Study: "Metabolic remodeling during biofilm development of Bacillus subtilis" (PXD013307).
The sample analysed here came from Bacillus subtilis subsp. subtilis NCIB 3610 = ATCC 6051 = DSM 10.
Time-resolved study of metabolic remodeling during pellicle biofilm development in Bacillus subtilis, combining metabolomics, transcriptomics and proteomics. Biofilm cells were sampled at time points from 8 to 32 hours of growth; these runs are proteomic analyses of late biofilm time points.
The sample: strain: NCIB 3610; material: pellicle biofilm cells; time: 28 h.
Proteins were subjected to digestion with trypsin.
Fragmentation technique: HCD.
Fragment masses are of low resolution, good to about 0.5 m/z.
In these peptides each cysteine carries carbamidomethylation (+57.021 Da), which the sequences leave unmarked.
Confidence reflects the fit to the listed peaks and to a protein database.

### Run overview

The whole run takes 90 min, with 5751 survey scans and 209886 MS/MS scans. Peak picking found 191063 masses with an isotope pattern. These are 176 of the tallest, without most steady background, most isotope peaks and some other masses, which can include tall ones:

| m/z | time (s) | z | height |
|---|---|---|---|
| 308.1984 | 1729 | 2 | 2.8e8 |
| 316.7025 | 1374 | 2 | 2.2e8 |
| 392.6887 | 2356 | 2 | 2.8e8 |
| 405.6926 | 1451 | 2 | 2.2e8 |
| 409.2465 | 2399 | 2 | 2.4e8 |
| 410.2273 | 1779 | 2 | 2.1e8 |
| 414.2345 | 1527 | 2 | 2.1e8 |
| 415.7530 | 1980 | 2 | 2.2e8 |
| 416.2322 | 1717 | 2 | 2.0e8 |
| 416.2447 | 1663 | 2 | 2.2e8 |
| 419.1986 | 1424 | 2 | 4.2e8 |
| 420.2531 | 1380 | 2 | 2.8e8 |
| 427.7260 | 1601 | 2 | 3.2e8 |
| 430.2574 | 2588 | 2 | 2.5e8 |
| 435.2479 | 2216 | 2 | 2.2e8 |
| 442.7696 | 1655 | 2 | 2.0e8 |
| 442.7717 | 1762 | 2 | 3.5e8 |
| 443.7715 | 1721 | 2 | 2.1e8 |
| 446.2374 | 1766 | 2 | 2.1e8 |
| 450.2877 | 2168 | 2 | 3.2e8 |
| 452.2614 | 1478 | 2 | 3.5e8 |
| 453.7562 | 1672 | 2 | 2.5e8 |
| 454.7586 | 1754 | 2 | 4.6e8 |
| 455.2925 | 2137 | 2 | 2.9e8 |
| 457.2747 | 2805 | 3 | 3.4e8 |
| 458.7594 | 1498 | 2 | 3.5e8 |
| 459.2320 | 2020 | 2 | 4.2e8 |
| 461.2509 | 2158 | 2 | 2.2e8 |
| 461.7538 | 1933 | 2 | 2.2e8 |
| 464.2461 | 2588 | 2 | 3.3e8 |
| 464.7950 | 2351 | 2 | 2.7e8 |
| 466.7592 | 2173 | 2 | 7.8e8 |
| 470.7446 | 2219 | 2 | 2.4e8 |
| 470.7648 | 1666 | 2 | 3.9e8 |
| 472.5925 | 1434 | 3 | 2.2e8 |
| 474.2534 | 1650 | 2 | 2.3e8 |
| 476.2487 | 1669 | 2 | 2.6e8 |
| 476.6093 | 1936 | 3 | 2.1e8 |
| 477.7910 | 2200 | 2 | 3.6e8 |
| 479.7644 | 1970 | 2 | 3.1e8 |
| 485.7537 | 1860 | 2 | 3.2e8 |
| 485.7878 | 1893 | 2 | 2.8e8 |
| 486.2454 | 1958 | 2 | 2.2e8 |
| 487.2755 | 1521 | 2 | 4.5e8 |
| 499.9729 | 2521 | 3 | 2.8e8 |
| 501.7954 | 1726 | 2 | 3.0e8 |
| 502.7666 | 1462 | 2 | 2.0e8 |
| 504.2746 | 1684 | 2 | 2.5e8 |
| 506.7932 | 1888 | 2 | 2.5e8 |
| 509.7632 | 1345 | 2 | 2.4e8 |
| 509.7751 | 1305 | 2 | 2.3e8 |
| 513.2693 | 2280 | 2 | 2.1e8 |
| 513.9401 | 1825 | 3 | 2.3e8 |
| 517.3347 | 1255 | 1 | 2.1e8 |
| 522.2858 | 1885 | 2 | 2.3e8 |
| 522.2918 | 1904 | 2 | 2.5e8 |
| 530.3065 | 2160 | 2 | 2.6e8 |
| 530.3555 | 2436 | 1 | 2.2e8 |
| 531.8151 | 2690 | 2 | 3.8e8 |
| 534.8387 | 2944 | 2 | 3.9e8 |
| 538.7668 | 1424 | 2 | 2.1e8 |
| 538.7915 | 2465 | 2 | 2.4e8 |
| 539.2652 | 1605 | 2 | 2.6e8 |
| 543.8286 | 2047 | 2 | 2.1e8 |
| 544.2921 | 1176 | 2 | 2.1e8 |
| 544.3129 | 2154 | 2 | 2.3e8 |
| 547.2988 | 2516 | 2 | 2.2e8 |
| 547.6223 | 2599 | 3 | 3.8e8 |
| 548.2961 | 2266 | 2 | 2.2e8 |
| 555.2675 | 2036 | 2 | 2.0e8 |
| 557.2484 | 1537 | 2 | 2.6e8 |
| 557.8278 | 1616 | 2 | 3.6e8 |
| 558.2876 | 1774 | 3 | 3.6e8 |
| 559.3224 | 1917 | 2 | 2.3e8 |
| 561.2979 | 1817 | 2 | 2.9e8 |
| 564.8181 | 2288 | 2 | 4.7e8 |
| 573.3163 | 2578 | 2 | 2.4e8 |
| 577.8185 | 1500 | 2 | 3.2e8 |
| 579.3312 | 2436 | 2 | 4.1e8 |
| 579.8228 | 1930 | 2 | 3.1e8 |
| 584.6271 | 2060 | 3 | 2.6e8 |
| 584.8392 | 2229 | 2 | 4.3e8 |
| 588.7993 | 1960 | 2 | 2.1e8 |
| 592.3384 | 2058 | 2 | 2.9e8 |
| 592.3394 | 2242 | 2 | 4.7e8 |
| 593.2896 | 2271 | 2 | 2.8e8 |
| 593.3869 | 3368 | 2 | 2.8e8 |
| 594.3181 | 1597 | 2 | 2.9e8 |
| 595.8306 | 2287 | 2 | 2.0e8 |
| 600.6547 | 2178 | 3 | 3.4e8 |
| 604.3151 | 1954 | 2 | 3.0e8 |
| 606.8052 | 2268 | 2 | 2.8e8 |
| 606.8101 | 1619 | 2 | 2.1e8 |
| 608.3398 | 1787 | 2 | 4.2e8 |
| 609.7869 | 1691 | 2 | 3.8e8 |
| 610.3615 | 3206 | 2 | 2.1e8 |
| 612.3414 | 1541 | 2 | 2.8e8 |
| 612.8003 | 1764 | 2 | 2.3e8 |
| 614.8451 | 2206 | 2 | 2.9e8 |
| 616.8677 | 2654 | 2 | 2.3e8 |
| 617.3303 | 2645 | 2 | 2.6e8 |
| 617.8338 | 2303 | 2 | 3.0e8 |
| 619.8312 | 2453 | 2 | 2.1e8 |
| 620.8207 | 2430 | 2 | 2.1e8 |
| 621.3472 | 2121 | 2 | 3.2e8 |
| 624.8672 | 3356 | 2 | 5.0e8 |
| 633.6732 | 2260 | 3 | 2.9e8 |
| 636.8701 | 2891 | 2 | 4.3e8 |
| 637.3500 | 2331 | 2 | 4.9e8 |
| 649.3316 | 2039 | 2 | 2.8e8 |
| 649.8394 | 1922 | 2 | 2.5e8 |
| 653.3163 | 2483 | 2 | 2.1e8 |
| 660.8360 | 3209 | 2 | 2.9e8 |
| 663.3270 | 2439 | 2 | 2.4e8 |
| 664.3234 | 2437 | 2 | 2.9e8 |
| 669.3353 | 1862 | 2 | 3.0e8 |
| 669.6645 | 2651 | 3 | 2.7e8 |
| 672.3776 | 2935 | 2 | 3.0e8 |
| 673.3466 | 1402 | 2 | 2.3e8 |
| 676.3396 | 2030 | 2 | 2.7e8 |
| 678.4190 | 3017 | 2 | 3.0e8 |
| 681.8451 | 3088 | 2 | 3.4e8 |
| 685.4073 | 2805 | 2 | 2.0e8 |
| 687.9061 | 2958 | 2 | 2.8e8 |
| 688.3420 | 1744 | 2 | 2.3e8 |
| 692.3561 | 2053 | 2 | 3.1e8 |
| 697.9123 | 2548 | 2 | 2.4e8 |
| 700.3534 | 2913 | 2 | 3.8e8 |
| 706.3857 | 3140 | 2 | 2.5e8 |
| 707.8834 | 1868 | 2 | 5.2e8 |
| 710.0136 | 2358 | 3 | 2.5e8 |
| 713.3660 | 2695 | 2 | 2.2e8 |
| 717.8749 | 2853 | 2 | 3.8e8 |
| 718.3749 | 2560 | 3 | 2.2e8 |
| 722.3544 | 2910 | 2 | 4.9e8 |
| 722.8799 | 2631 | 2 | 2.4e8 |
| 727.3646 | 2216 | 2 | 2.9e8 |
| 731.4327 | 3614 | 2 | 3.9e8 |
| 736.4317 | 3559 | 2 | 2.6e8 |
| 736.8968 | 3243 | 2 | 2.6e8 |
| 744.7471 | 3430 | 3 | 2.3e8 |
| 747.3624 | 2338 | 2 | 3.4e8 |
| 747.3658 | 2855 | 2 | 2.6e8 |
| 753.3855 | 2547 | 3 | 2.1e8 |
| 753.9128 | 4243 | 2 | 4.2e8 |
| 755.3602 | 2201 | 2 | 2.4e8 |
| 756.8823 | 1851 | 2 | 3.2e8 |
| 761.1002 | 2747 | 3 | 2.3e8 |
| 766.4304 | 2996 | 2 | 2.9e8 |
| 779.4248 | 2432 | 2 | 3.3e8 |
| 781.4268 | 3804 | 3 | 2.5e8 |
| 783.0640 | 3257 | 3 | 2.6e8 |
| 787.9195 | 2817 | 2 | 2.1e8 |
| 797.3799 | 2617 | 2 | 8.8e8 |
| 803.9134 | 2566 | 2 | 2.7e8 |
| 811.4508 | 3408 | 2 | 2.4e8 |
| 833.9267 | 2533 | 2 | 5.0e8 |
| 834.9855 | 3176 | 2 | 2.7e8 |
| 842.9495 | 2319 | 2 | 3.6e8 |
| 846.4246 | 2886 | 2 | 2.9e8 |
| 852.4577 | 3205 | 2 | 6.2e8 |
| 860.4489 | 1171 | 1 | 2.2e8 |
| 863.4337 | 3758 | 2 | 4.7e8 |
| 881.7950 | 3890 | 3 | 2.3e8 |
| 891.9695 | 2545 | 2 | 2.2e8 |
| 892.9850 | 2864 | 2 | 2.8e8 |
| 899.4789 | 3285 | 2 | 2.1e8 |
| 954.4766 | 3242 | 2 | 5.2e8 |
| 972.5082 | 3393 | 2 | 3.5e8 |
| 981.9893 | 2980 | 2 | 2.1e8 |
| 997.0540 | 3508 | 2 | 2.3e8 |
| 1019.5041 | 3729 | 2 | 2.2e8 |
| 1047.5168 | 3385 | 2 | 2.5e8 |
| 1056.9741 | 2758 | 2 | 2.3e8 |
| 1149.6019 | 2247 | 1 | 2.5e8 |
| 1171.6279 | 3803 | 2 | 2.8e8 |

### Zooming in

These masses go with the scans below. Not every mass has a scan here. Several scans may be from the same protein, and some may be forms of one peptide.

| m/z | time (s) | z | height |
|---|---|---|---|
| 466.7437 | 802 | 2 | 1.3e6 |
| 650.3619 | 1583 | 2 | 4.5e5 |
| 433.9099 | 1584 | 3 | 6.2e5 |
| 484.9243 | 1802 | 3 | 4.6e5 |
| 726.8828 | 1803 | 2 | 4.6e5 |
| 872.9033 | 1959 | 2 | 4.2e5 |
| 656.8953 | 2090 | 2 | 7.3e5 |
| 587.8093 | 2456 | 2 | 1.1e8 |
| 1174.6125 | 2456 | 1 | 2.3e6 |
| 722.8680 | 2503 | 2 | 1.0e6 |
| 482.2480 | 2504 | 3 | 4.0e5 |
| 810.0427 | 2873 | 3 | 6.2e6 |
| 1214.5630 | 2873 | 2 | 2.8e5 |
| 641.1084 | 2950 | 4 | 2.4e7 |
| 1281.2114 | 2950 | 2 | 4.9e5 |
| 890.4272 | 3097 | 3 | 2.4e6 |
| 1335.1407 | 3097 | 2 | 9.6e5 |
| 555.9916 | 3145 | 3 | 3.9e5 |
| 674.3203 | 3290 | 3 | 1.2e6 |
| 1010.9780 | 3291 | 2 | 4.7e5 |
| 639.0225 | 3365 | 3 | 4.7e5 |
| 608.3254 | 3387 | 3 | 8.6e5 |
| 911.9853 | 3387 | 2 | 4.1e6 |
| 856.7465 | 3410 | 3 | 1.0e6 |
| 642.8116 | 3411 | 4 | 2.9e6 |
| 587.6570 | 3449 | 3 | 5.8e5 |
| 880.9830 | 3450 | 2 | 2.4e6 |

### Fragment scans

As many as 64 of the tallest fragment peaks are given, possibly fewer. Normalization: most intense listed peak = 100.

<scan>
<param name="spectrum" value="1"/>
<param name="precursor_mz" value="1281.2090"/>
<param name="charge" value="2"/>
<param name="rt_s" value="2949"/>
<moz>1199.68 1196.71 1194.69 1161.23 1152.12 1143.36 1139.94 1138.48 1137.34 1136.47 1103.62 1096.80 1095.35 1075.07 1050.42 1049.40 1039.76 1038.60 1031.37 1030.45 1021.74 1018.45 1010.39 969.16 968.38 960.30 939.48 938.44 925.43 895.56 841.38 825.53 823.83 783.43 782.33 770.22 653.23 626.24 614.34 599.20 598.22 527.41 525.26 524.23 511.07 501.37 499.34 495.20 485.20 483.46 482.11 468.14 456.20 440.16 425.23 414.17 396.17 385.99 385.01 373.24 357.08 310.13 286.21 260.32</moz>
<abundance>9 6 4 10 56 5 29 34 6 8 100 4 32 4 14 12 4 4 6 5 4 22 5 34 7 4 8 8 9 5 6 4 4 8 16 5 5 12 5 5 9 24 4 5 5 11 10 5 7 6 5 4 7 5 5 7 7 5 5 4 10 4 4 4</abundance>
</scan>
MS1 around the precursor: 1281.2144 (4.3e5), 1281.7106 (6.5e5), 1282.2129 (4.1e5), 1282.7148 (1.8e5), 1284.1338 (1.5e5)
Fragment annotation:
| m/z | ion |
|---|---|
| 357.08 | b4 |
| 373.24 | y3 |
| 396.17 | b5-H2O |
| 414.17 | b5 |
| 499.34 | a6 |
| 501.37 | y4 |
| 527.41 | b6 |
| 598.22 | a7 |
| 614.34 | y5 |
| 626.24 | b7 |
| 770.22 | b9 |
| 782.33 | y7 |
| 783.43 | y7 isotope |
| 825.53 | y15++ |
| 841.38 | b10 |
| 925.43 | y18++ |
| 938.44 | y8 |
| 1018.45 | y20++ |
| 1031.37 | b12-H2O |
| 1049.40 | b12 |
| 1095.35 | b23++ |
| 1103.62 | y22++ |
| 1136.47 | b13 |
| 1137.34 | b13 isotope |
| 1138.48 | y10 |
Proposed peptides:
#1 GLADGLVSGAAHSTADTVRPALQIIK [confident]
Source protein: Phosphate acetyltransferase (pta, P39646)

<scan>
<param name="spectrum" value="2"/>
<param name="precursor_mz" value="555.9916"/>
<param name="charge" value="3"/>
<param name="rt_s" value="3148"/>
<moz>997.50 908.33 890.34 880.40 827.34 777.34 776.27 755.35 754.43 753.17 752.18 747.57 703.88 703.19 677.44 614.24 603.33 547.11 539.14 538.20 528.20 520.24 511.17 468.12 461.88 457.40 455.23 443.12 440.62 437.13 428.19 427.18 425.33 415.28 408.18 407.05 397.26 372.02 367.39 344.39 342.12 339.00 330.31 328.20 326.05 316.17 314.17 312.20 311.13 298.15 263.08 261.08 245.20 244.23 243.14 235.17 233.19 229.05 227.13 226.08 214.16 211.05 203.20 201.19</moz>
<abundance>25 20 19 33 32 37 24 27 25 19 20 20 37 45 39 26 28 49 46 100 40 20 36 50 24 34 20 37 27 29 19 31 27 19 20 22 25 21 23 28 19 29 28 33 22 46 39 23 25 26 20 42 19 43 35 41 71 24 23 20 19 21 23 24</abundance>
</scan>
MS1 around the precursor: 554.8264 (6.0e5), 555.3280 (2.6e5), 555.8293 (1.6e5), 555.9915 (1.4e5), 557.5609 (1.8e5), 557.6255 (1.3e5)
Fragment annotation:
| m/z | ion |
|---|---|
| 233.19 | a2 |
| 243.14 | b2-H2O or y2-NH3 |
| 261.08 | b2 |
| 440.62 | y8++ or y12+++ |
| 547.11 | y10++ |
| 603.33 | y11++ |
| 614.24 | y6 |
| 703.88 | b13++ or y13++ |
| 777.34 | y14++ |
| 880.40 | y8 |
Proposed peptides:
#1 LFSILLVHEPDAALK [confident]
Source protein: Uncharacterized metallophosphoesterase YkuE (ykuE, O34870)

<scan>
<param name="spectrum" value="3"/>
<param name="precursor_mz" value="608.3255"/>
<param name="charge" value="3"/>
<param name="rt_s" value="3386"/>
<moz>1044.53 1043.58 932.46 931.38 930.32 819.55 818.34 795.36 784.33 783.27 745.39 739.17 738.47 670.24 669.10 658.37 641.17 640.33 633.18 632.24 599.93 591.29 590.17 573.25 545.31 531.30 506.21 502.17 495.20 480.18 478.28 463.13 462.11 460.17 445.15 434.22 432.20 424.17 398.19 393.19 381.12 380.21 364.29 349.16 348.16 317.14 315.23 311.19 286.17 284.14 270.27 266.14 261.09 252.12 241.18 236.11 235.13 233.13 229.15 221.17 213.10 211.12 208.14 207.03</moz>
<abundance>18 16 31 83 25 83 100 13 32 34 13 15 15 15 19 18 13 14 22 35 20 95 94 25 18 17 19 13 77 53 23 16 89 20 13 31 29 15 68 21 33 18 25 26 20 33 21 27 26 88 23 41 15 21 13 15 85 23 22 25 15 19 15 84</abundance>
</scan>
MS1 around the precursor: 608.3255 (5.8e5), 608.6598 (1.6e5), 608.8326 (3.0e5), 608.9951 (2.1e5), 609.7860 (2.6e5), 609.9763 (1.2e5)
Fragment annotation:
| m/z | ion |
|---|---|
| 207.03 | a2 |
| 235.13 | b2 |
| 266.14 | y5++ |
| 317.14 | y3 |
| 348.16 | b3 |
| 381.12 | y7++ |
| 432.20 | y4 |
| 445.15 | b4 |
| 531.30 | y5 |
| 632.24 | y6 |
| 640.33 | b6-H2O or y12++ |
| 658.37 | b6 |
| 738.47 | y14++ |
| 745.39 | b7 |
| 795.36 | y15++ |
| 818.34 | y8 |
| 931.38 | y9 |
| 932.46 | y9 isotope |
| 1044.53 | b10-H2O |
Proposed peptides:
#1 AYLPVNSFLGETVDGIK [confident]
Source protein: Ribosomal protein L11 methyltransferase (prmA, P54460)

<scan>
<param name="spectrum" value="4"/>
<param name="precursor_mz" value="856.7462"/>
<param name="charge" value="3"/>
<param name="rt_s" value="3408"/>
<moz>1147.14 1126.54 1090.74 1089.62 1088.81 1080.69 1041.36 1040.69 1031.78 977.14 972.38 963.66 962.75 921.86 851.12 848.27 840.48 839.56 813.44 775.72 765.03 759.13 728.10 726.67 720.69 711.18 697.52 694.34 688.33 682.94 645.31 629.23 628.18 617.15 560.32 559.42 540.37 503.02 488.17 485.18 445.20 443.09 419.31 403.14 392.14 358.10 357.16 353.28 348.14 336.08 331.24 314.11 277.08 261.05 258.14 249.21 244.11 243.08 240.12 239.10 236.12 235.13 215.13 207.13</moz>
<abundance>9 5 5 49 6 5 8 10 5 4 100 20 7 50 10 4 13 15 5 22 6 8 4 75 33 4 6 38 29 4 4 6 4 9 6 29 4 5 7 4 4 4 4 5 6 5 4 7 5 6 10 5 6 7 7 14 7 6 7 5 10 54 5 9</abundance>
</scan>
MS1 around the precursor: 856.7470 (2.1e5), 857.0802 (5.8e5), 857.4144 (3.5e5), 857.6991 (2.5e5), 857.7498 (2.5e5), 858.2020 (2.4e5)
Fragment annotation:
| m/z | ion |
|---|---|
| 249.21 | a2 |
| 277.08 | b2 |
| 331.24 | y2 |
| 392.14 | b3 |
| 559.42 | y4 |
| 560.32 | y4 isotope |
| 617.15 | y10++ |
| 688.33 | y5-H2O or y17-H2O+++ |
| 694.34 | y17+++ |
| 726.67 | b12++ or y18+++ |
| 775.72 | y13++ |
| 851.12 | precursor-H2O+++ |
| 921.86 | y15++ |
| 972.38 | y16++ |
| 1040.69 | y17++ |
Proposed peptides:
#1 IYDPHTYEGMEDLVQAFVERR [confident]
Source protein: Phosphate acetyltransferase (pta, P39646)

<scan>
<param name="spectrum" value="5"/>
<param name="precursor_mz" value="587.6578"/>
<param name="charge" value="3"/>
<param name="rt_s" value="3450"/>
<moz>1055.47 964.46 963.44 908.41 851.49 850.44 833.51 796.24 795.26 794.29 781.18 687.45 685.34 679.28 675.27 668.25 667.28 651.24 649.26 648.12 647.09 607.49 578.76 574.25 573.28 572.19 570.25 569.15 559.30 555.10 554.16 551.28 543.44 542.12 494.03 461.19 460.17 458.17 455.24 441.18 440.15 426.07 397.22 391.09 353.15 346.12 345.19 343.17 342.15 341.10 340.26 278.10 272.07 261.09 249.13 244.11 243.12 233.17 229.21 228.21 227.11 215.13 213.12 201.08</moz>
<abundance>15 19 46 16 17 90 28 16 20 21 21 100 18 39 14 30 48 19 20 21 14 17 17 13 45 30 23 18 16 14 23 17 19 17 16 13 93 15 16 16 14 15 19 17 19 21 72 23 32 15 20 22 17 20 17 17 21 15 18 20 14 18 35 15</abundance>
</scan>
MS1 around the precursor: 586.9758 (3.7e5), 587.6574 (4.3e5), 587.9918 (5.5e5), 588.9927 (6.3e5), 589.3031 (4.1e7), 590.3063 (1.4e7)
Fragment annotation:
| m/z | ion |
|---|---|
| 213.12 | b2-H2O |
| 345.19 | y3 |
| 440.15 | b4-H2O |
| 441.18 | b4-NH3 |
| 458.17 | b4 |
| 460.17 | y4 |
| 461.19 | y4 isotope |
| 554.16 | b5-H2O |
| 572.19 | b5 |
| 573.28 | y5 |
| 574.25 | y5 isotope |
| 651.24 | b11++ |
| 667.28 | b6-H2O |
| 685.34 | b6 |
| 687.45 | y6 |
| 850.44 | y7 |
| 851.49 | y7 isotope |
| 963.44 | y8 |
| 964.46 | y8 isotope |
Proposed peptides:
#1 ETINNLLLYNIDLGR [confident]
Source protein: Ribosomal protein L11 methyltransferase (prmA, P54460)

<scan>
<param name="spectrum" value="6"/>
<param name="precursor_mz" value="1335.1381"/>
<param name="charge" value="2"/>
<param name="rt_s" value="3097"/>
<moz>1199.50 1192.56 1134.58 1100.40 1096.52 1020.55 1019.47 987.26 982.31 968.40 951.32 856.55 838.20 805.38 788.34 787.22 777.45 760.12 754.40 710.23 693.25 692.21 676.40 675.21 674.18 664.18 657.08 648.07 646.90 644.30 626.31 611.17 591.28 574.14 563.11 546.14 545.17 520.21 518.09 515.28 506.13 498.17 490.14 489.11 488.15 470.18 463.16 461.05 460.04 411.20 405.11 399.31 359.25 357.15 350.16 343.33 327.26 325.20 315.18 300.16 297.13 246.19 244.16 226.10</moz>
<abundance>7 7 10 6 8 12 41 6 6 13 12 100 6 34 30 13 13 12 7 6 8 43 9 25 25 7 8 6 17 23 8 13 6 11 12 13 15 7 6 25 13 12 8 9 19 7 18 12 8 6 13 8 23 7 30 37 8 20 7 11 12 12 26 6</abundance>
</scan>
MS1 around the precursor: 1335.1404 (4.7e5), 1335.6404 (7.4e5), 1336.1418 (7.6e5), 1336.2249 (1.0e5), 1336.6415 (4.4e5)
Fragment annotation:
| m/z | ion |
|---|---|
| 226.10 | b2-H2O |
| 244.16 | b2 |
| 246.19 | y2 |
| 315.18 | a3 |
| 325.20 | b3-H2O |
| 343.33 | b3 |
| 359.25 | y3 |
| 488.15 | b4-H2O |
| 506.13 | b4 |
| 515.28 | y5 |
| 545.17 | b5-H2O |
| 563.11 | b5 |
| 626.31 | y6-H2O |
| 644.30 | y6 |
| 664.18 | a6 |
| 674.18 | b6-H2O |
| 675.21 | b6-NH3 |
| 676.40 | b6-NH3 isotope |
| 692.21 | b6 |
| 693.25 | b6 isotope |
| 777.45 | a7 |
| 787.22 | b7-H2O or y14++ |
| 788.34 | b7-NH3 |
| 805.38 | b7 |
| 856.55 | y8 |
| 951.32 | b8-NH3 |
| 968.40 | b8 |
| 1019.47 | y9 |
| 1020.55 | y9 isotope |
| 1096.52 | b9 |
| 1134.58 | y10 |
| 1192.56 | b10-NH3 |
Proposed peptides:
#1 ENVYGEIYQLDPNDYPDEGVIVK [confident]
Source protein: Ribosomal protein L11 methyltransferase (prmA, P54460)

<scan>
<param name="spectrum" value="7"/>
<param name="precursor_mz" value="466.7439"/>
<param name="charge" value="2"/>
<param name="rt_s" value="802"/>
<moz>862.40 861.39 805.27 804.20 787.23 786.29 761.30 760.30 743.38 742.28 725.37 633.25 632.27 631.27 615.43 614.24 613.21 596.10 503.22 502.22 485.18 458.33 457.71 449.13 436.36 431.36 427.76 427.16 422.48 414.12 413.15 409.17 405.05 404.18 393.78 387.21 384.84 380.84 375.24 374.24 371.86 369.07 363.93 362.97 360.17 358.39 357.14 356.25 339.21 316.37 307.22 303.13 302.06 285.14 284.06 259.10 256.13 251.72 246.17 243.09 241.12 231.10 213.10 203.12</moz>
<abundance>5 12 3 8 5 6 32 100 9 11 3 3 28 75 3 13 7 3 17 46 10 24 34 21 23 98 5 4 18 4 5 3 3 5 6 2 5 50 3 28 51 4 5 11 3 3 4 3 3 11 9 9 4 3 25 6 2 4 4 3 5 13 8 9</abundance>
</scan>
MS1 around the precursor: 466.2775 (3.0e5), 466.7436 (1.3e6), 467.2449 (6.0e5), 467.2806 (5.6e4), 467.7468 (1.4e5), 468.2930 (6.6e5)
Fragment annotation:
| m/z | ion |
|---|---|
| 284.06 | b3-H2O |
| 302.06 | b3 |
| 303.13 | y2 |
| 307.22 | y5-H2O++ |
| 316.37 | y5++ |
| 356.25 | y3-H2O |
| 357.14 | y3-NH3 |
| 374.24 | y3 |
| 375.24 | y3 isotope |
| 380.84 | y6++ |
| 413.15 | b4-H2O |
| 431.36 | y7++ |
| 457.71 | precursor-H2O++ |
| 485.18 | y4-NH3 |
| 502.22 | y4 |
| 503.22 | y4 isotope |
| 614.24 | y5-NH3 |
| 615.43 | y5-NH3 isotope |
| 631.27 | y5 |
| 632.27 | y5 isotope |
| 742.28 | y6-H2O |
| 760.30 | y6 |
| 761.30 | y6 isotope |
| 786.29 | b7 |
| 861.39 | y7 |
| 862.40 | y7 isotope |
Proposed peptides:
#1 ATEEQARK [confident]
Source protein: Phosphate acetyltransferase (pta, P39646)

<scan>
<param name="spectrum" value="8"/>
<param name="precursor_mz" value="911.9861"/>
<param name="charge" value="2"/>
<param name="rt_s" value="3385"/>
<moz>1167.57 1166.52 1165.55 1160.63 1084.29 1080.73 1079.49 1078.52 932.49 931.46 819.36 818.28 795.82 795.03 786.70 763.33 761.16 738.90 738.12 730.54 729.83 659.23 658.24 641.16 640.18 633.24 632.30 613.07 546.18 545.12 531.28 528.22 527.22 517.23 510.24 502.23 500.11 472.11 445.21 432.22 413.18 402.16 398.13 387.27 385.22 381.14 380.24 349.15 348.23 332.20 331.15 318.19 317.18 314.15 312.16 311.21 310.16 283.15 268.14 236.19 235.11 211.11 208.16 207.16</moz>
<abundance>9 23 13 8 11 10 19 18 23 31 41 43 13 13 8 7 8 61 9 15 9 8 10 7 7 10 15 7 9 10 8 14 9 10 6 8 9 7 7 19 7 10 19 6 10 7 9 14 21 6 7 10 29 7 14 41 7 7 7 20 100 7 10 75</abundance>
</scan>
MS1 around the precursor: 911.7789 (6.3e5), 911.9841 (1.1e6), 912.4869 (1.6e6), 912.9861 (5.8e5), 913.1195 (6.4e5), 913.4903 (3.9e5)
Same neutral mass as scan 3, at another charge and at about the same time. The peaks in common include that scan's b6, y3, y4, y5, y6, y8, y9 and y15++.
Fragment annotation:
| m/z | ion |
|---|---|
| 207.16 | a2 |
| 235.11 | b2 |
| 317.18 | y3 |
| 331.15 | b3-NH3 |
| 348.23 | b3 |
| 432.22 | y4 |
| 445.21 | b4 |
| 531.28 | y5 |
| 632.30 | y6 |
| 658.24 | b6 |
| 795.03 | y15++ |
| 818.28 | y8 |
| 931.46 | y9 |
| 932.49 | y9 isotope |
| 1078.52 | y10 |
| 1165.55 | y11 |
Proposed peptides:
#1 AYLPVNSFLGETVDGIK [confident]
Source protein: Ribosomal protein L11 methyltransferase (prmA, P54460)

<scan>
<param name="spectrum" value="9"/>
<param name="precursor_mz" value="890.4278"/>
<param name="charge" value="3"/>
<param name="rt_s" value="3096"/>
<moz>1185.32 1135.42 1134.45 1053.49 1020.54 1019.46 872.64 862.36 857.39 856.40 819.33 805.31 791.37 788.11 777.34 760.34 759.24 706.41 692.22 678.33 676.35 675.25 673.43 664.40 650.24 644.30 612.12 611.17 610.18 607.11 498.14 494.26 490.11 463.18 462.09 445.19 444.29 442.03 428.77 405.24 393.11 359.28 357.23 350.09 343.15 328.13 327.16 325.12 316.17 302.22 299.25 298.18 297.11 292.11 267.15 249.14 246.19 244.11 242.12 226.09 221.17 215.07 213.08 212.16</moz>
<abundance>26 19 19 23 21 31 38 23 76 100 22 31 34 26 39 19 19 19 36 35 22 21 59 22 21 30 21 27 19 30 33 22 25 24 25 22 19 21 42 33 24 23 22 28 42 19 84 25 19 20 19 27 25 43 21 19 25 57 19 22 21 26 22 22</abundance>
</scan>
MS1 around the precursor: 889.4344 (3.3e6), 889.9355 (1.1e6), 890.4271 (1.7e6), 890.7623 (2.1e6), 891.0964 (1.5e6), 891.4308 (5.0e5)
The same neutral mass as scan 6, at another charge and at about the same time. Shared peaks include scan 6's b6, b7, y2, y3, y6, y8, y9 and y10.
Fragment annotation:
| m/z | ion |
|---|---|
| 226.09 | b2-H2O |
| 244.11 | b2 |
| 246.19 | y2 |
| 325.12 | b3-H2O |
| 343.15 | b3 |
| 359.28 | y3 |
| 428.77 | y8++ |
| 644.30 | y6 |
| 673.43 | y12++ |
| 675.25 | b6-NH3 |
| 692.22 | b6 |
| 759.24 | y7 or b13-H2O++ |
| 777.34 | a7 |
| 805.31 | b7 |
| 856.40 | y8 |
| 1019.46 | y9 |
| 1020.54 | y9 isotope |
| 1134.45 | y10 |
Proposed peptides:
#1 ENVYGEIYQLDPNDYPDEGVIVK [confident]
Source protein: Ribosomal protein L11 methyltransferase (prmA, P54460)

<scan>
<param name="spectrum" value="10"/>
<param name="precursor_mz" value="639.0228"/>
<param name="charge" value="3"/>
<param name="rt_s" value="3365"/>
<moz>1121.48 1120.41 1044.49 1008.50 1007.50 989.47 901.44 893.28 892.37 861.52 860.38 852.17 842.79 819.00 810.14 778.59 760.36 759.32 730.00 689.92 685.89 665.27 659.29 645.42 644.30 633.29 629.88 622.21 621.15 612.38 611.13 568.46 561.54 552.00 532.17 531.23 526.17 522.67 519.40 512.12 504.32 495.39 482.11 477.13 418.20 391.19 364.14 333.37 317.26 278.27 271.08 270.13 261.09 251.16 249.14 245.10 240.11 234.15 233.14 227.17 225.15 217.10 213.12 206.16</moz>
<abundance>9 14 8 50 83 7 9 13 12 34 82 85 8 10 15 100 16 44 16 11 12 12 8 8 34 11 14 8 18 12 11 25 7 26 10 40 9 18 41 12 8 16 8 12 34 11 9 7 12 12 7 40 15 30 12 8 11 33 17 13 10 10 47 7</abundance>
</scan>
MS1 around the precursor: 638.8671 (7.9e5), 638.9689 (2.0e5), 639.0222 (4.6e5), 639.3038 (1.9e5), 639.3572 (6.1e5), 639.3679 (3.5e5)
Fragment annotation:
| m/z | ion |
|---|---|
| 213.12 | b2 |
| 217.10 | y2-NH3 |
| 234.15 | y2 |
| 333.37 | y3 |
| 519.40 | y14+++ |
| 522.67 | y9++ |
| 568.46 | y15+++ or b5-H2O |
| 633.29 | precursor-H2O+++ |
| 665.27 | y12++ |
| 730.00 | y13++ |
| 759.32 | y7 |
| 760.36 | y7 isotope |
| 778.59 | y14++ |
| 842.79 | y15-H2O++ |
| 852.17 | y15++ |
| 901.44 | y16++ |
| 1044.49 | y9 |
Proposed peptides:
#1 IVFPEGLDERILEAVSK [confident]
Source protein: Phosphate acetyltransferase (pta, P39646)

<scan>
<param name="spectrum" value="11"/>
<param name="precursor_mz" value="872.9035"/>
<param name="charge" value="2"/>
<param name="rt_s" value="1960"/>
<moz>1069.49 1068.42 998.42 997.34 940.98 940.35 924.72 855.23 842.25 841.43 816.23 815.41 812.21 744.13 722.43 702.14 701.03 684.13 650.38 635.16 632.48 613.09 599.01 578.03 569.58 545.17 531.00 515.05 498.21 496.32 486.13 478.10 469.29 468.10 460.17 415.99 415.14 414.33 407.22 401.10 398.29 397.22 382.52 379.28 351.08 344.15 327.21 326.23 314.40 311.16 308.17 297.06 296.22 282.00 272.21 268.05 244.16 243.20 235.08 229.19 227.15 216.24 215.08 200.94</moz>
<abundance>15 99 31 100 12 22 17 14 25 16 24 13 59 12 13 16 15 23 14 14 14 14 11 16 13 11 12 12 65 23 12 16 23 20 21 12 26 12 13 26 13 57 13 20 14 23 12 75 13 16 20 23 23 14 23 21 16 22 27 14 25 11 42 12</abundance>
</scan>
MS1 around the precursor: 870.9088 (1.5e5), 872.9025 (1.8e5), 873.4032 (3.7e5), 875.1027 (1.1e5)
Fragment annotation:
| m/z | ion |
|---|---|
| 215.08 | a2 |
| 243.20 | b2 |
| 326.23 | b3-H2O |
| 344.15 | b3 |
| 397.22 | b4-H2O |
| 398.29 | b4-H2O isotope |
| 415.14 | b4 |
| 496.32 | b5-H2O |
| 498.21 | y3 |
| 613.09 | y4 |
| 684.13 | y5 |
| 812.21 | y7 |
| 940.35 | y8 |
| 997.34 | y9 |
| 998.42 | y9 isotope |
| 1068.42 | y10 |
| 1069.49 | y10 isotope |
Proposed peptides:
#1 ELTAVYAGQGAADCYR [confident]
Source protein: Putative hydrolase YtaP (ytaP, O34973)

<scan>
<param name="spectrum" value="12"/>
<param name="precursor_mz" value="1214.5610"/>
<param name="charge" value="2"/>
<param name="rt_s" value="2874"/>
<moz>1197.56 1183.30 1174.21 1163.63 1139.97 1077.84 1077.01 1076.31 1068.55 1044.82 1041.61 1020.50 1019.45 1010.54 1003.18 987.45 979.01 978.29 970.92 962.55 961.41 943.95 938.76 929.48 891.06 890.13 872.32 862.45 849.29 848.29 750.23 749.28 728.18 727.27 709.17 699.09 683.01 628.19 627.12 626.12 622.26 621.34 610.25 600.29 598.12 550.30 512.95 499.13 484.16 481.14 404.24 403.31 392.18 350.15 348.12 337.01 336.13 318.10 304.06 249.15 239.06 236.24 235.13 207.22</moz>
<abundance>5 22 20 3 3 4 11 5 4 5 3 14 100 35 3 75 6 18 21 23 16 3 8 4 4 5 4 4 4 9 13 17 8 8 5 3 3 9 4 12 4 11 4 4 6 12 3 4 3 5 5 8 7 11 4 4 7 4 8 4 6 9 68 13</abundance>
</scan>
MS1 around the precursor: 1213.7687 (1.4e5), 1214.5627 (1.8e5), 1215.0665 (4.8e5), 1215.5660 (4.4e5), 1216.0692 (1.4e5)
Fragment annotation:
| m/z | ion |
|---|---|
| 249.15 | a2 |
| 304.06 | y2 |
| 392.18 | b3 |
| 403.31 | y3 |
| 550.30 | y4 |
| 598.12 | a5 |
| 621.34 | y5 |
| 622.26 | y5 isotope |
| 626.12 | b5 |
| 627.12 | b5 isotope |
| 709.17 | b6-H2O |
| 727.27 | b6 |
| 749.28 | y6 |
| 848.29 | y7 |
| 849.29 | y7 isotope |
| 862.45 | a7 |
| 872.32 | b7-H2O |
| 890.13 | b7 |
| 891.06 | b7 isotope |
| 961.41 | y8 |
| 970.92 | y16++ |
| 1019.45 | b8 |
| 1020.50 | b8 isotope |
Proposed peptides:
#1 IYDPHTYEGM[Oxidation]EDLVQAFVER [confident]
Source protein: Phosphate acetyltransferase (pta, P39646)

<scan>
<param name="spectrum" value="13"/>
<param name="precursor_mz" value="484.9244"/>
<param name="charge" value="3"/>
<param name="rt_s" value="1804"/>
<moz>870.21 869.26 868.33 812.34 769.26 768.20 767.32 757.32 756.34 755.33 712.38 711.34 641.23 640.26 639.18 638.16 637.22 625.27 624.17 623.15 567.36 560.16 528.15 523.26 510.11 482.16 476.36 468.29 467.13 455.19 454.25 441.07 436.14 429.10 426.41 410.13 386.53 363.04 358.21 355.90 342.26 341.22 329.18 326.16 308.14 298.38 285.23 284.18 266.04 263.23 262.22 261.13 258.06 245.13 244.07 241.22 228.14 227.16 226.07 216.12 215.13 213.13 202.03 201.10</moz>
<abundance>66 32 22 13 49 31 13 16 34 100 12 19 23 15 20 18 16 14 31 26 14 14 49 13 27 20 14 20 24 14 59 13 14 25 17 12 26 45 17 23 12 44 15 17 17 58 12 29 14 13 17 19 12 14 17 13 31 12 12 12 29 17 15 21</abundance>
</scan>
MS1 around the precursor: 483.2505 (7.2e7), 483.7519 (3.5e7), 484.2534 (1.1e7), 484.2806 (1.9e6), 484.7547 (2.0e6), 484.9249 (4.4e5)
Fragment annotation:
| m/z | ion |
|---|---|
| 226.07 | b3-H2O |
| 244.07 | b3 |
| 284.18 | y2 |
| 341.22 | y3 |
| 454.25 | y4 |
| 455.19 | y4 isotope |
| 528.15 | b5 |
| 567.36 | y5 |
| 641.23 | b6 |
| 711.34 | y7 |
| 812.34 | y8 |
| 868.33 | b9-H2O |
Proposed peptides:
#1 EGGHFITSGIIGHK [confident]
Source protein: Ribosomal protein L11 methyltransferase (prmA, P54460)

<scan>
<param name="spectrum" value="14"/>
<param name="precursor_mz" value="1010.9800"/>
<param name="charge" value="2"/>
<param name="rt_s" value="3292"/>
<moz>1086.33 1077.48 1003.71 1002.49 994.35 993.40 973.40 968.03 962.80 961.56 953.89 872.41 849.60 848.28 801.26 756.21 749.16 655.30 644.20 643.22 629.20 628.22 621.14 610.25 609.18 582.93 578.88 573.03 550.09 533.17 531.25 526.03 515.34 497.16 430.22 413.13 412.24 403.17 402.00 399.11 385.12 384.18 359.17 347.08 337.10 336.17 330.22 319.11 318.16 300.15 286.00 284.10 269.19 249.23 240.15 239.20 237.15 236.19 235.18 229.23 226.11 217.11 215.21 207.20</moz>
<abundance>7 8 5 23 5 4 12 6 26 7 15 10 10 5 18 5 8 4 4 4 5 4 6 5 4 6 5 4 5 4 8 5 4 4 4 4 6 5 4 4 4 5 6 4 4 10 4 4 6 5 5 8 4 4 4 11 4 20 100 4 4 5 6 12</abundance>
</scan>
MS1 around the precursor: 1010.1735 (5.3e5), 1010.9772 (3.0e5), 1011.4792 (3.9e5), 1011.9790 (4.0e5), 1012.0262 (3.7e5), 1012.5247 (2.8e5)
Fragment annotation:
| m/z | ion |
|---|---|
| 207.20 | a2 |
| 217.11 | b2-H2O |
| 235.18 | b2 |
| 318.16 | b3-H2O |
| 336.17 | b3 |
| 403.17 | y3 |
| 610.25 | b5-H2O |
| 628.22 | b5 |
| 961.56 | y8 |
| 962.80 | y16++ |
Proposed peptides:
#1 PHTYEGMEDLVQAFVER [confident]
Source protein: Phosphate acetyltransferase (pta, P39646)

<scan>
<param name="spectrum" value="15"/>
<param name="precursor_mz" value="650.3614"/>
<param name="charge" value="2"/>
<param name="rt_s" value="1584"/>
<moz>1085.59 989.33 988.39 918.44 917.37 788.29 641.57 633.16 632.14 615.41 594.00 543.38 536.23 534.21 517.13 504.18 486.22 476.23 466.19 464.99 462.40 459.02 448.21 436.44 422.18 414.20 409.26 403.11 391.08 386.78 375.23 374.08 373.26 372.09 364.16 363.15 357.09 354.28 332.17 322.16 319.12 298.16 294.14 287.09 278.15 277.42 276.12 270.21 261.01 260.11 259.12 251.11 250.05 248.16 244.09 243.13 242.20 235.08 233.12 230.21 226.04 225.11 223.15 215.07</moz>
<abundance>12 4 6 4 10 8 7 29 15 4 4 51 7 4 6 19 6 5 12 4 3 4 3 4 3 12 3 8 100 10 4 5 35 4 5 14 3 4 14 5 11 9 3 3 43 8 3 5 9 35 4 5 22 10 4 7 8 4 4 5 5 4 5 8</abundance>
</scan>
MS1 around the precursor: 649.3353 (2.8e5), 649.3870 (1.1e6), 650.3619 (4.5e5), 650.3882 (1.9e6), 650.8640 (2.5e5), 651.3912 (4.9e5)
Fragment annotation:
| m/z | ion |
|---|---|
| 215.07 | b2 |
| 259.12 | y2-NH3 |
| 276.12 | y2 |
| 294.14 | b3-H2O |
| 372.09 | y3-NH3 |
| 517.13 | y4 |
| 543.38 | y10++ |
| 632.14 | y5 |
| 788.29 | y7 |
| 917.37 | y8 |
| 918.44 | y8 isotope |
| 988.39 | y9 |
| 989.33 | y9 isotope |
| 1085.59 | y10 |
Proposed peptides:
#1 LTPAEGVDKIEK [confident]
Source protein: Putative hydrolase YtaP (ytaP, O34973)

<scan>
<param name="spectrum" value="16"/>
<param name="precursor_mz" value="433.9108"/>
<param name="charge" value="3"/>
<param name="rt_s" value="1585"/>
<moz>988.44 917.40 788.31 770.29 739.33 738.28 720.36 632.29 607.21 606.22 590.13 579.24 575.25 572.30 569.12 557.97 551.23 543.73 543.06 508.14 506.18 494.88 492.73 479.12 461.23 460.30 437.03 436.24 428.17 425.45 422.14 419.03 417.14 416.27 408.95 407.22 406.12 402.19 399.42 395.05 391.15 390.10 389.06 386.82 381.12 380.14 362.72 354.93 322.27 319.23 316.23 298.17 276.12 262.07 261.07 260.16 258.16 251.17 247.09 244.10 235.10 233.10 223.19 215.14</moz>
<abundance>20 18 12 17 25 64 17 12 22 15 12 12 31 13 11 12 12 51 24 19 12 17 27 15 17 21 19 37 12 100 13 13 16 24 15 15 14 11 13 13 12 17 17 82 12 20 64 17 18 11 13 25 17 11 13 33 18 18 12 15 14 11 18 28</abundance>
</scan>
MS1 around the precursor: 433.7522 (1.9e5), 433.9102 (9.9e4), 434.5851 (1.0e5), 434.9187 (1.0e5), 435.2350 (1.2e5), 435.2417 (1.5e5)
Same neutral mass as scan 15, in a different charge state and at about the same time. Shared peaks include scan 15's b2, y2, y5, y7, y8, y9 and y10++.
Fragment annotation:
| m/z | ion |
|---|---|
| 215.14 | b2 |
| 276.12 | y2 |
| 362.72 | y10+++ |
| 389.06 | y3 |
| 428.17 | precursor-H2O+++ |
| 494.88 | y9++ |
| 543.73 | y10++ |
| 569.12 | b6 |
| 632.29 | y5 |
| 788.31 | y7 |
| 917.40 | y8 |
| 988.44 | y9 |
Proposed peptides:
#1 LTPAEGVDKIEK [probable]
Source protein: Putative hydrolase YtaP (ytaP, O34973)

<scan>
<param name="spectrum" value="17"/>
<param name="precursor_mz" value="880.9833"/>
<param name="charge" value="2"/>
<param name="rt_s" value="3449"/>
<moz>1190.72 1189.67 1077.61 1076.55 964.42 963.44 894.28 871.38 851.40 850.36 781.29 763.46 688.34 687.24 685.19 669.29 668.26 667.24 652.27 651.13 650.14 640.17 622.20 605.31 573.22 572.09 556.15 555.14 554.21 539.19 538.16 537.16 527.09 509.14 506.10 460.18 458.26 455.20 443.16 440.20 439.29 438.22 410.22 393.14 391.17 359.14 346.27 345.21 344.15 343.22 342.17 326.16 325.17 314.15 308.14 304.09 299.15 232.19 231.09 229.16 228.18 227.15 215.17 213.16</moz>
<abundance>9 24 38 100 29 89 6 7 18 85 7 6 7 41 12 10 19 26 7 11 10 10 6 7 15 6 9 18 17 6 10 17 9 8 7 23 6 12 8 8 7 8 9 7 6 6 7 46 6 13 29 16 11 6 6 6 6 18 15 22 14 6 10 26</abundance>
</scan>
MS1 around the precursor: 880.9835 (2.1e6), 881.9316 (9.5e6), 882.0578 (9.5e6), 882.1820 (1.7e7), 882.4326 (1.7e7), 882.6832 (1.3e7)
The same neutral mass as scan 5, in a different charge state and at about the same time. Shared peaks include scan 5's b5, b6, y3, y4, y5, y6, y7 and y8.
Fragment annotation:
| m/z | ion |
|---|---|
| 213.16 | b2-H2O |
| 231.09 | b2 |
| 232.19 | y2 |
| 326.16 | b3-H2O |
| 344.15 | b3 |
| 345.21 | y3 |
| 440.20 | b4-H2O |
| 443.16 | y4-NH3 |
| 458.26 | b4 |
| 460.18 | y4 |
| 554.21 | b5-H2O |
| 555.14 | b5-NH3 |
| 572.09 | b5 |
| 573.22 | y5 |
| 667.24 | b6-H2O |
| 685.19 | b6 |
| 687.24 | y6 |
| 688.34 | y6 isotope |
| 781.29 | b7-NH3 |
| 850.36 | y7 |
| 851.40 | y7 isotope |
| 963.44 | y8 |
| 964.42 | y8 isotope |
| 1076.55 | y9 |
| 1077.61 | y9 isotope |
| 1189.67 | y10 |
| 1190.72 | y10 isotope |
Proposed peptides:
#1 ETINNLLLYNIDLGR [confident]
Source protein: Ribosomal protein L11 methyltransferase (prmA, P54460)

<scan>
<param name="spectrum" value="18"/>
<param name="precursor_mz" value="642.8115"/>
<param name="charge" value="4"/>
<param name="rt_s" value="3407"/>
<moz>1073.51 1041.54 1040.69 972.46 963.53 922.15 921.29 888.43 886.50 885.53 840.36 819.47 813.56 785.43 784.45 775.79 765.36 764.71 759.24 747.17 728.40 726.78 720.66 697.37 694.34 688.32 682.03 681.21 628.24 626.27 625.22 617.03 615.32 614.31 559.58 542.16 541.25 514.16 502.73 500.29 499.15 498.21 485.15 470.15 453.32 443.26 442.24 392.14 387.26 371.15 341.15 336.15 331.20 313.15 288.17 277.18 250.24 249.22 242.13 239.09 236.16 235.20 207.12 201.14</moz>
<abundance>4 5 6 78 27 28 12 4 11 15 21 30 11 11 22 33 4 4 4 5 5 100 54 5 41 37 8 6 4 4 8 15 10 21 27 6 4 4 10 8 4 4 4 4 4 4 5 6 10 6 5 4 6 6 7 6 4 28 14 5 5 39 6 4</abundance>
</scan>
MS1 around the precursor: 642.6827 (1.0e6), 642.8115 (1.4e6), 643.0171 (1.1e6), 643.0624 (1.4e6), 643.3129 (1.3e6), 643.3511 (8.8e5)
The same neutral mass as scan 4, at another charge and at about the same time. Shared peaks include that scan's b2, b3, y2, y10++, y13++, y16++, y17++ and y17+++.
Fragment annotation:
| m/z | ion |
|---|---|
| 249.22 | a2 |
| 277.18 | b2 |
| 331.20 | y2 |
| 392.14 | b3 |
| 442.24 | y3-H2O |
| 453.32 | y7++ |
| 502.73 | y8++ |
| 541.25 | y4-H2O |
| 559.58 | y9++ or y4 |
| 617.03 | y10++ |
| 694.34 | y17+++ |
| 726.78 | b12++ or y18+++ |
| 747.17 | y12++ |
| 775.79 | y13++ |
| 819.47 | y20+++ |
| 840.36 | y14++ |
| 921.29 | y15++ |
| 972.46 | y16++ |
| 1040.69 | y17++ |
Proposed peptides:
#1 IYDPHTYEGMEDLVQAFVERR [confident]
Source protein: Phosphate acetyltransferase (pta, P39646)

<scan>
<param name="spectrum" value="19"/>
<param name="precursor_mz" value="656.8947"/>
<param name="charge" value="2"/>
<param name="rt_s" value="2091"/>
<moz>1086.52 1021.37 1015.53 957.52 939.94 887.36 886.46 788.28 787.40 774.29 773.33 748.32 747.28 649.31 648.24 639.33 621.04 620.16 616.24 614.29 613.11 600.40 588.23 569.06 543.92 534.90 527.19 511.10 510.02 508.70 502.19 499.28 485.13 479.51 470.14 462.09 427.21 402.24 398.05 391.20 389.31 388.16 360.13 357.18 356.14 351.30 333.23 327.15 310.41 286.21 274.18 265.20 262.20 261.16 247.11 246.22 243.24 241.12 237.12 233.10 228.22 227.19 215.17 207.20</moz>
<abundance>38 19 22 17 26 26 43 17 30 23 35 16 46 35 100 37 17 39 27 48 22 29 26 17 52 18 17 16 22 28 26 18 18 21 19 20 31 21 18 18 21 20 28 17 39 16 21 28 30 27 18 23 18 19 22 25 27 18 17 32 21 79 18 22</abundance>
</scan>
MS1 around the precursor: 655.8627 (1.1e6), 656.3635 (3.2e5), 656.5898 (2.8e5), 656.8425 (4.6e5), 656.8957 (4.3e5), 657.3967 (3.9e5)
Fragment annotation:
| m/z | ion |
|---|---|
| 227.19 | b2 |
| 261.16 | y2 |
| 356.14 | b3 |
| 427.21 | b4 |
| 502.19 | y5 |
| 543.92 | y10++ |
| 600.40 | y11++ |
| 648.24 | precursor-H2O++ |
| 787.40 | y7 |
| 788.28 | y7 isotope |
| 886.46 | y8 |
| 887.36 | y8 isotope |
| 957.52 | y9 |
| 1086.52 | y10 |
Proposed peptides:
#1 ILEAVSK[Butyryl]LAGNK [possible]
#2 ILEAVSKLAGNK[Butyryl] [unlikely]
The doubt is over which residue is modified.
Source protein: Phosphate acetyltransferase (pta, P39646), if the peptide is right

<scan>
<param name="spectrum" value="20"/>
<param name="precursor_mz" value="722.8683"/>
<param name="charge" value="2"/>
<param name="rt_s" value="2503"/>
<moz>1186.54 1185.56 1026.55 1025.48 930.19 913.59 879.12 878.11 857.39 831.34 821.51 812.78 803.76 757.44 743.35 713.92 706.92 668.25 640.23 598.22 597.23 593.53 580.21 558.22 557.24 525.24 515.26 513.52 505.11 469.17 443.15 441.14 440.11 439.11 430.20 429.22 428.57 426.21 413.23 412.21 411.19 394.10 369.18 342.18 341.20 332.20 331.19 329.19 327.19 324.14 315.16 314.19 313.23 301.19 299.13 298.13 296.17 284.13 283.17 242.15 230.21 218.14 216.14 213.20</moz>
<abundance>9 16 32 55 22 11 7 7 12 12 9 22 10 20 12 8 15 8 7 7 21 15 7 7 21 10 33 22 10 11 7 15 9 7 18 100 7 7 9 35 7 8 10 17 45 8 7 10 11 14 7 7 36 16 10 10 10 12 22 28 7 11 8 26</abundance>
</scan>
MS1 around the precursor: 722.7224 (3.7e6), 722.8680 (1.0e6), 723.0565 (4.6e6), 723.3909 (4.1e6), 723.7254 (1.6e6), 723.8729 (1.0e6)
Fragment annotation:
| m/z | ion |
|---|---|
| 218.14 | y2 |
| 313.23 | y3-H2O |
| 324.14 | b3-H2O |
| 331.19 | y3 |
| 505.11 | b4 |
| 515.26 | y5 |
| 640.23 | a5 |
| 668.25 | b5 |
| 713.92 | precursor-H2O++ |
| 831.34 | b6 |
Proposed peptides:
#1 HGFYYYVPSLAK [probable]
Source protein: Putative hydrolase YtaP (ytaP, O34973)

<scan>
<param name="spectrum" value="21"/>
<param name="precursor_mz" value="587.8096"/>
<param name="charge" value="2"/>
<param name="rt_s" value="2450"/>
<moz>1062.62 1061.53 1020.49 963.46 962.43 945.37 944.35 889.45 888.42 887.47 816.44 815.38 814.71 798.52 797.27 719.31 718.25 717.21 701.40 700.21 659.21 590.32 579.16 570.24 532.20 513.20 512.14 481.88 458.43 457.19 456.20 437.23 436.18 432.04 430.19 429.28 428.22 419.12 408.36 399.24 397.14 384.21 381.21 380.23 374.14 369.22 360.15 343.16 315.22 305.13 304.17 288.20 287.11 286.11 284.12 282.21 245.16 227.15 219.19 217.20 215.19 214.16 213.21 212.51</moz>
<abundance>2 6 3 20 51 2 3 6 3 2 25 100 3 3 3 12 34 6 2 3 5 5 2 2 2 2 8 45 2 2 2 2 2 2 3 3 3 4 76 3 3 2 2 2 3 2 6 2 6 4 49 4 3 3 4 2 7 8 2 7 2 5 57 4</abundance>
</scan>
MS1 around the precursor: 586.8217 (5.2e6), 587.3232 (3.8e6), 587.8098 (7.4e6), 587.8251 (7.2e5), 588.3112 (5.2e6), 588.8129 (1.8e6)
Against scan 10, this peptide measures about 740.44 Da lighter. Shared peaks include that scan's b2. Moved by the same mass, divided by the ion's charge: scan 10's y9 to 304.17 (y2 here), y14++ to 408.36 (y7++ here), y15++ to 481.88 (y8++ here).
Fragment annotation:
| m/z | ion |
|---|---|
| 213.21 | b2 |
| 287.11 | y2-NH3 |
| 304.17 | y2 |
| 360.15 | b3 |
| 408.36 | y7++ |
| 419.12 | y3 |
| 481.88 | y8++ |
| 532.20 | y4 |
| 718.25 | y6 |
| 719.31 | y6 isotope |
| 797.27 | y7-H2O |
| 815.38 | y7 |
| 816.44 | y7 isotope |
| 944.35 | y8-H2O |
| 962.43 | y8 |
| 963.46 | y8 isotope |
| 1061.53 | y9 |
| 1062.62 | y9 isotope |
Proposed peptides:
#1 IVFPEGLDER [confident]
Source protein: Phosphate acetyltransferase (pta, P39646)

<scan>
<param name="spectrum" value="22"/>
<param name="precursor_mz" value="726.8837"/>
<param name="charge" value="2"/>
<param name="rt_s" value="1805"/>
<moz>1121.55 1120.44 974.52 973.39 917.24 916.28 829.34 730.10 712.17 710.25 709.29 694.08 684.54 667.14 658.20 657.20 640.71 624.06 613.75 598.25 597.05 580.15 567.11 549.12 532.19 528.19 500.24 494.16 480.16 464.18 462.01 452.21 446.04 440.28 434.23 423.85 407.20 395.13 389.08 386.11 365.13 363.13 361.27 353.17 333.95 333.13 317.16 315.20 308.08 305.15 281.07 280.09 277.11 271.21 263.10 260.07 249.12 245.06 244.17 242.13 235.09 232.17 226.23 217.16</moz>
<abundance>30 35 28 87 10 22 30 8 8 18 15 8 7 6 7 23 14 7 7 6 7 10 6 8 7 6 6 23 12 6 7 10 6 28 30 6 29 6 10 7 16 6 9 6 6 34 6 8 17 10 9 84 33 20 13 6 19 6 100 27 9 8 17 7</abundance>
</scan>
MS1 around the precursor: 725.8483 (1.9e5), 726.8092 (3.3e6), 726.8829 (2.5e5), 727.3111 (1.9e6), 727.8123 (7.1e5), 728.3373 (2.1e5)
Fragment annotation:
| m/z | ion |
|---|---|
| 226.23 | b3-H2O |
| 244.17 | b3 |
| 353.17 | a4 |
| 363.13 | b4-H2O |
| 500.24 | a5 |
| 528.19 | b5 |
| 829.34 | b8 |
Proposed peptides:
#1 EGGHFITSGIIGHK [probable]
Source protein: Ribosomal protein L11 methyltransferase (prmA, P54460)

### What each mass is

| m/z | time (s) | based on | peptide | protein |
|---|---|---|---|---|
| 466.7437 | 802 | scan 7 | ATEEQARK | pta |
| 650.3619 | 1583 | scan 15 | LTPAEGVDKIEK | ytaP |
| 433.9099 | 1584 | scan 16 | LTPAEGVDKIEK | ytaP |
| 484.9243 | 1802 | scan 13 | EGGHFITSGIIGHK | prmA |
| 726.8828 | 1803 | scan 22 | EGGHFITSGIIGHK | prmA |
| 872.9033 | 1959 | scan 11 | ELTAVYAGQGAADCYR | ytaP |
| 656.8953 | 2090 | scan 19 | ILEAVSK[Butyryl]LAGNK (only a guess) | pta, if the peptide is right |
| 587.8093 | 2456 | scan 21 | IVFPEGLDER | pta |
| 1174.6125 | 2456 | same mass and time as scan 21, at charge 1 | IVFPEGLDER | pta |
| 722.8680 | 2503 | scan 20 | HGFYYYVPSLAK | ytaP |
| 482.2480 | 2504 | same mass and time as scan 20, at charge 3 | HGFYYYVPSLAK | ytaP |
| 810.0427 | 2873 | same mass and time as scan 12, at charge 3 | IYDPHTYEGM[Oxidation]EDLVQAFVER | pta |
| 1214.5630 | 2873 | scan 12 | IYDPHTYEGM[Oxidation]EDLVQAFVER | pta |
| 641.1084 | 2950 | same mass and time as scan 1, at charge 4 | GLADGLVSGAAHSTADTVRPALQIIK | pta |
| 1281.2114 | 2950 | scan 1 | GLADGLVSGAAHSTADTVRPALQIIK | pta |
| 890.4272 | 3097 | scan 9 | ENVYGEIYQLDPNDYPDEGVIVK | prmA |
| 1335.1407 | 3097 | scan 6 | ENVYGEIYQLDPNDYPDEGVIVK | prmA |
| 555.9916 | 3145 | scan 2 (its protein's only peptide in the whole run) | LFSILLVHEPDAALK | ykuE (rests on one peptide) |
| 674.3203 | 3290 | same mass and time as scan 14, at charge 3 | PHTYEGMEDLVQAFVER | pta |
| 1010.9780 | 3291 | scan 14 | PHTYEGMEDLVQAFVER | pta |
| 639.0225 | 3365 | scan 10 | IVFPEGLDERILEAVSK | pta |
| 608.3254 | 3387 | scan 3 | AYLPVNSFLGETVDGIK | prmA |
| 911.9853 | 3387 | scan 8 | AYLPVNSFLGETVDGIK | prmA |
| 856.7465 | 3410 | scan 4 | IYDPHTYEGMEDLVQAFVERR | pta |
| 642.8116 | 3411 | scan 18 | IYDPHTYEGMEDLVQAFVERR | pta |
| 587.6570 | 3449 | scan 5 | ETINNLLLYNIDLGR | prmA |
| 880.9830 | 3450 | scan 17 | ETINNLLLYNIDLGR | prmA |

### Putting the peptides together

- Scans 1, 4, 7, 10, 12, 14, 18 and 21: 7 peptides of Phosphate acetyltransferase (pta, P39646). These scans cover residues 19-35, 69-89, 93-100 and 116-141 of its 323 residues. Scan 19 may belong here too.
- Scans 3, 5, 6, 8, 9, 13, 17 and 22: 4 peptides of Ribosomal protein L11 methyltransferase (prmA, P54460). These scans cover residues 43-97 and 267-280 of its 311 residues.
- Scans 11, 15, 16 and 20: 3 peptides of Putative hydrolase YtaP (ytaP, O34973). These scans cover residues 209-220 and 246-273 of its 299 residues.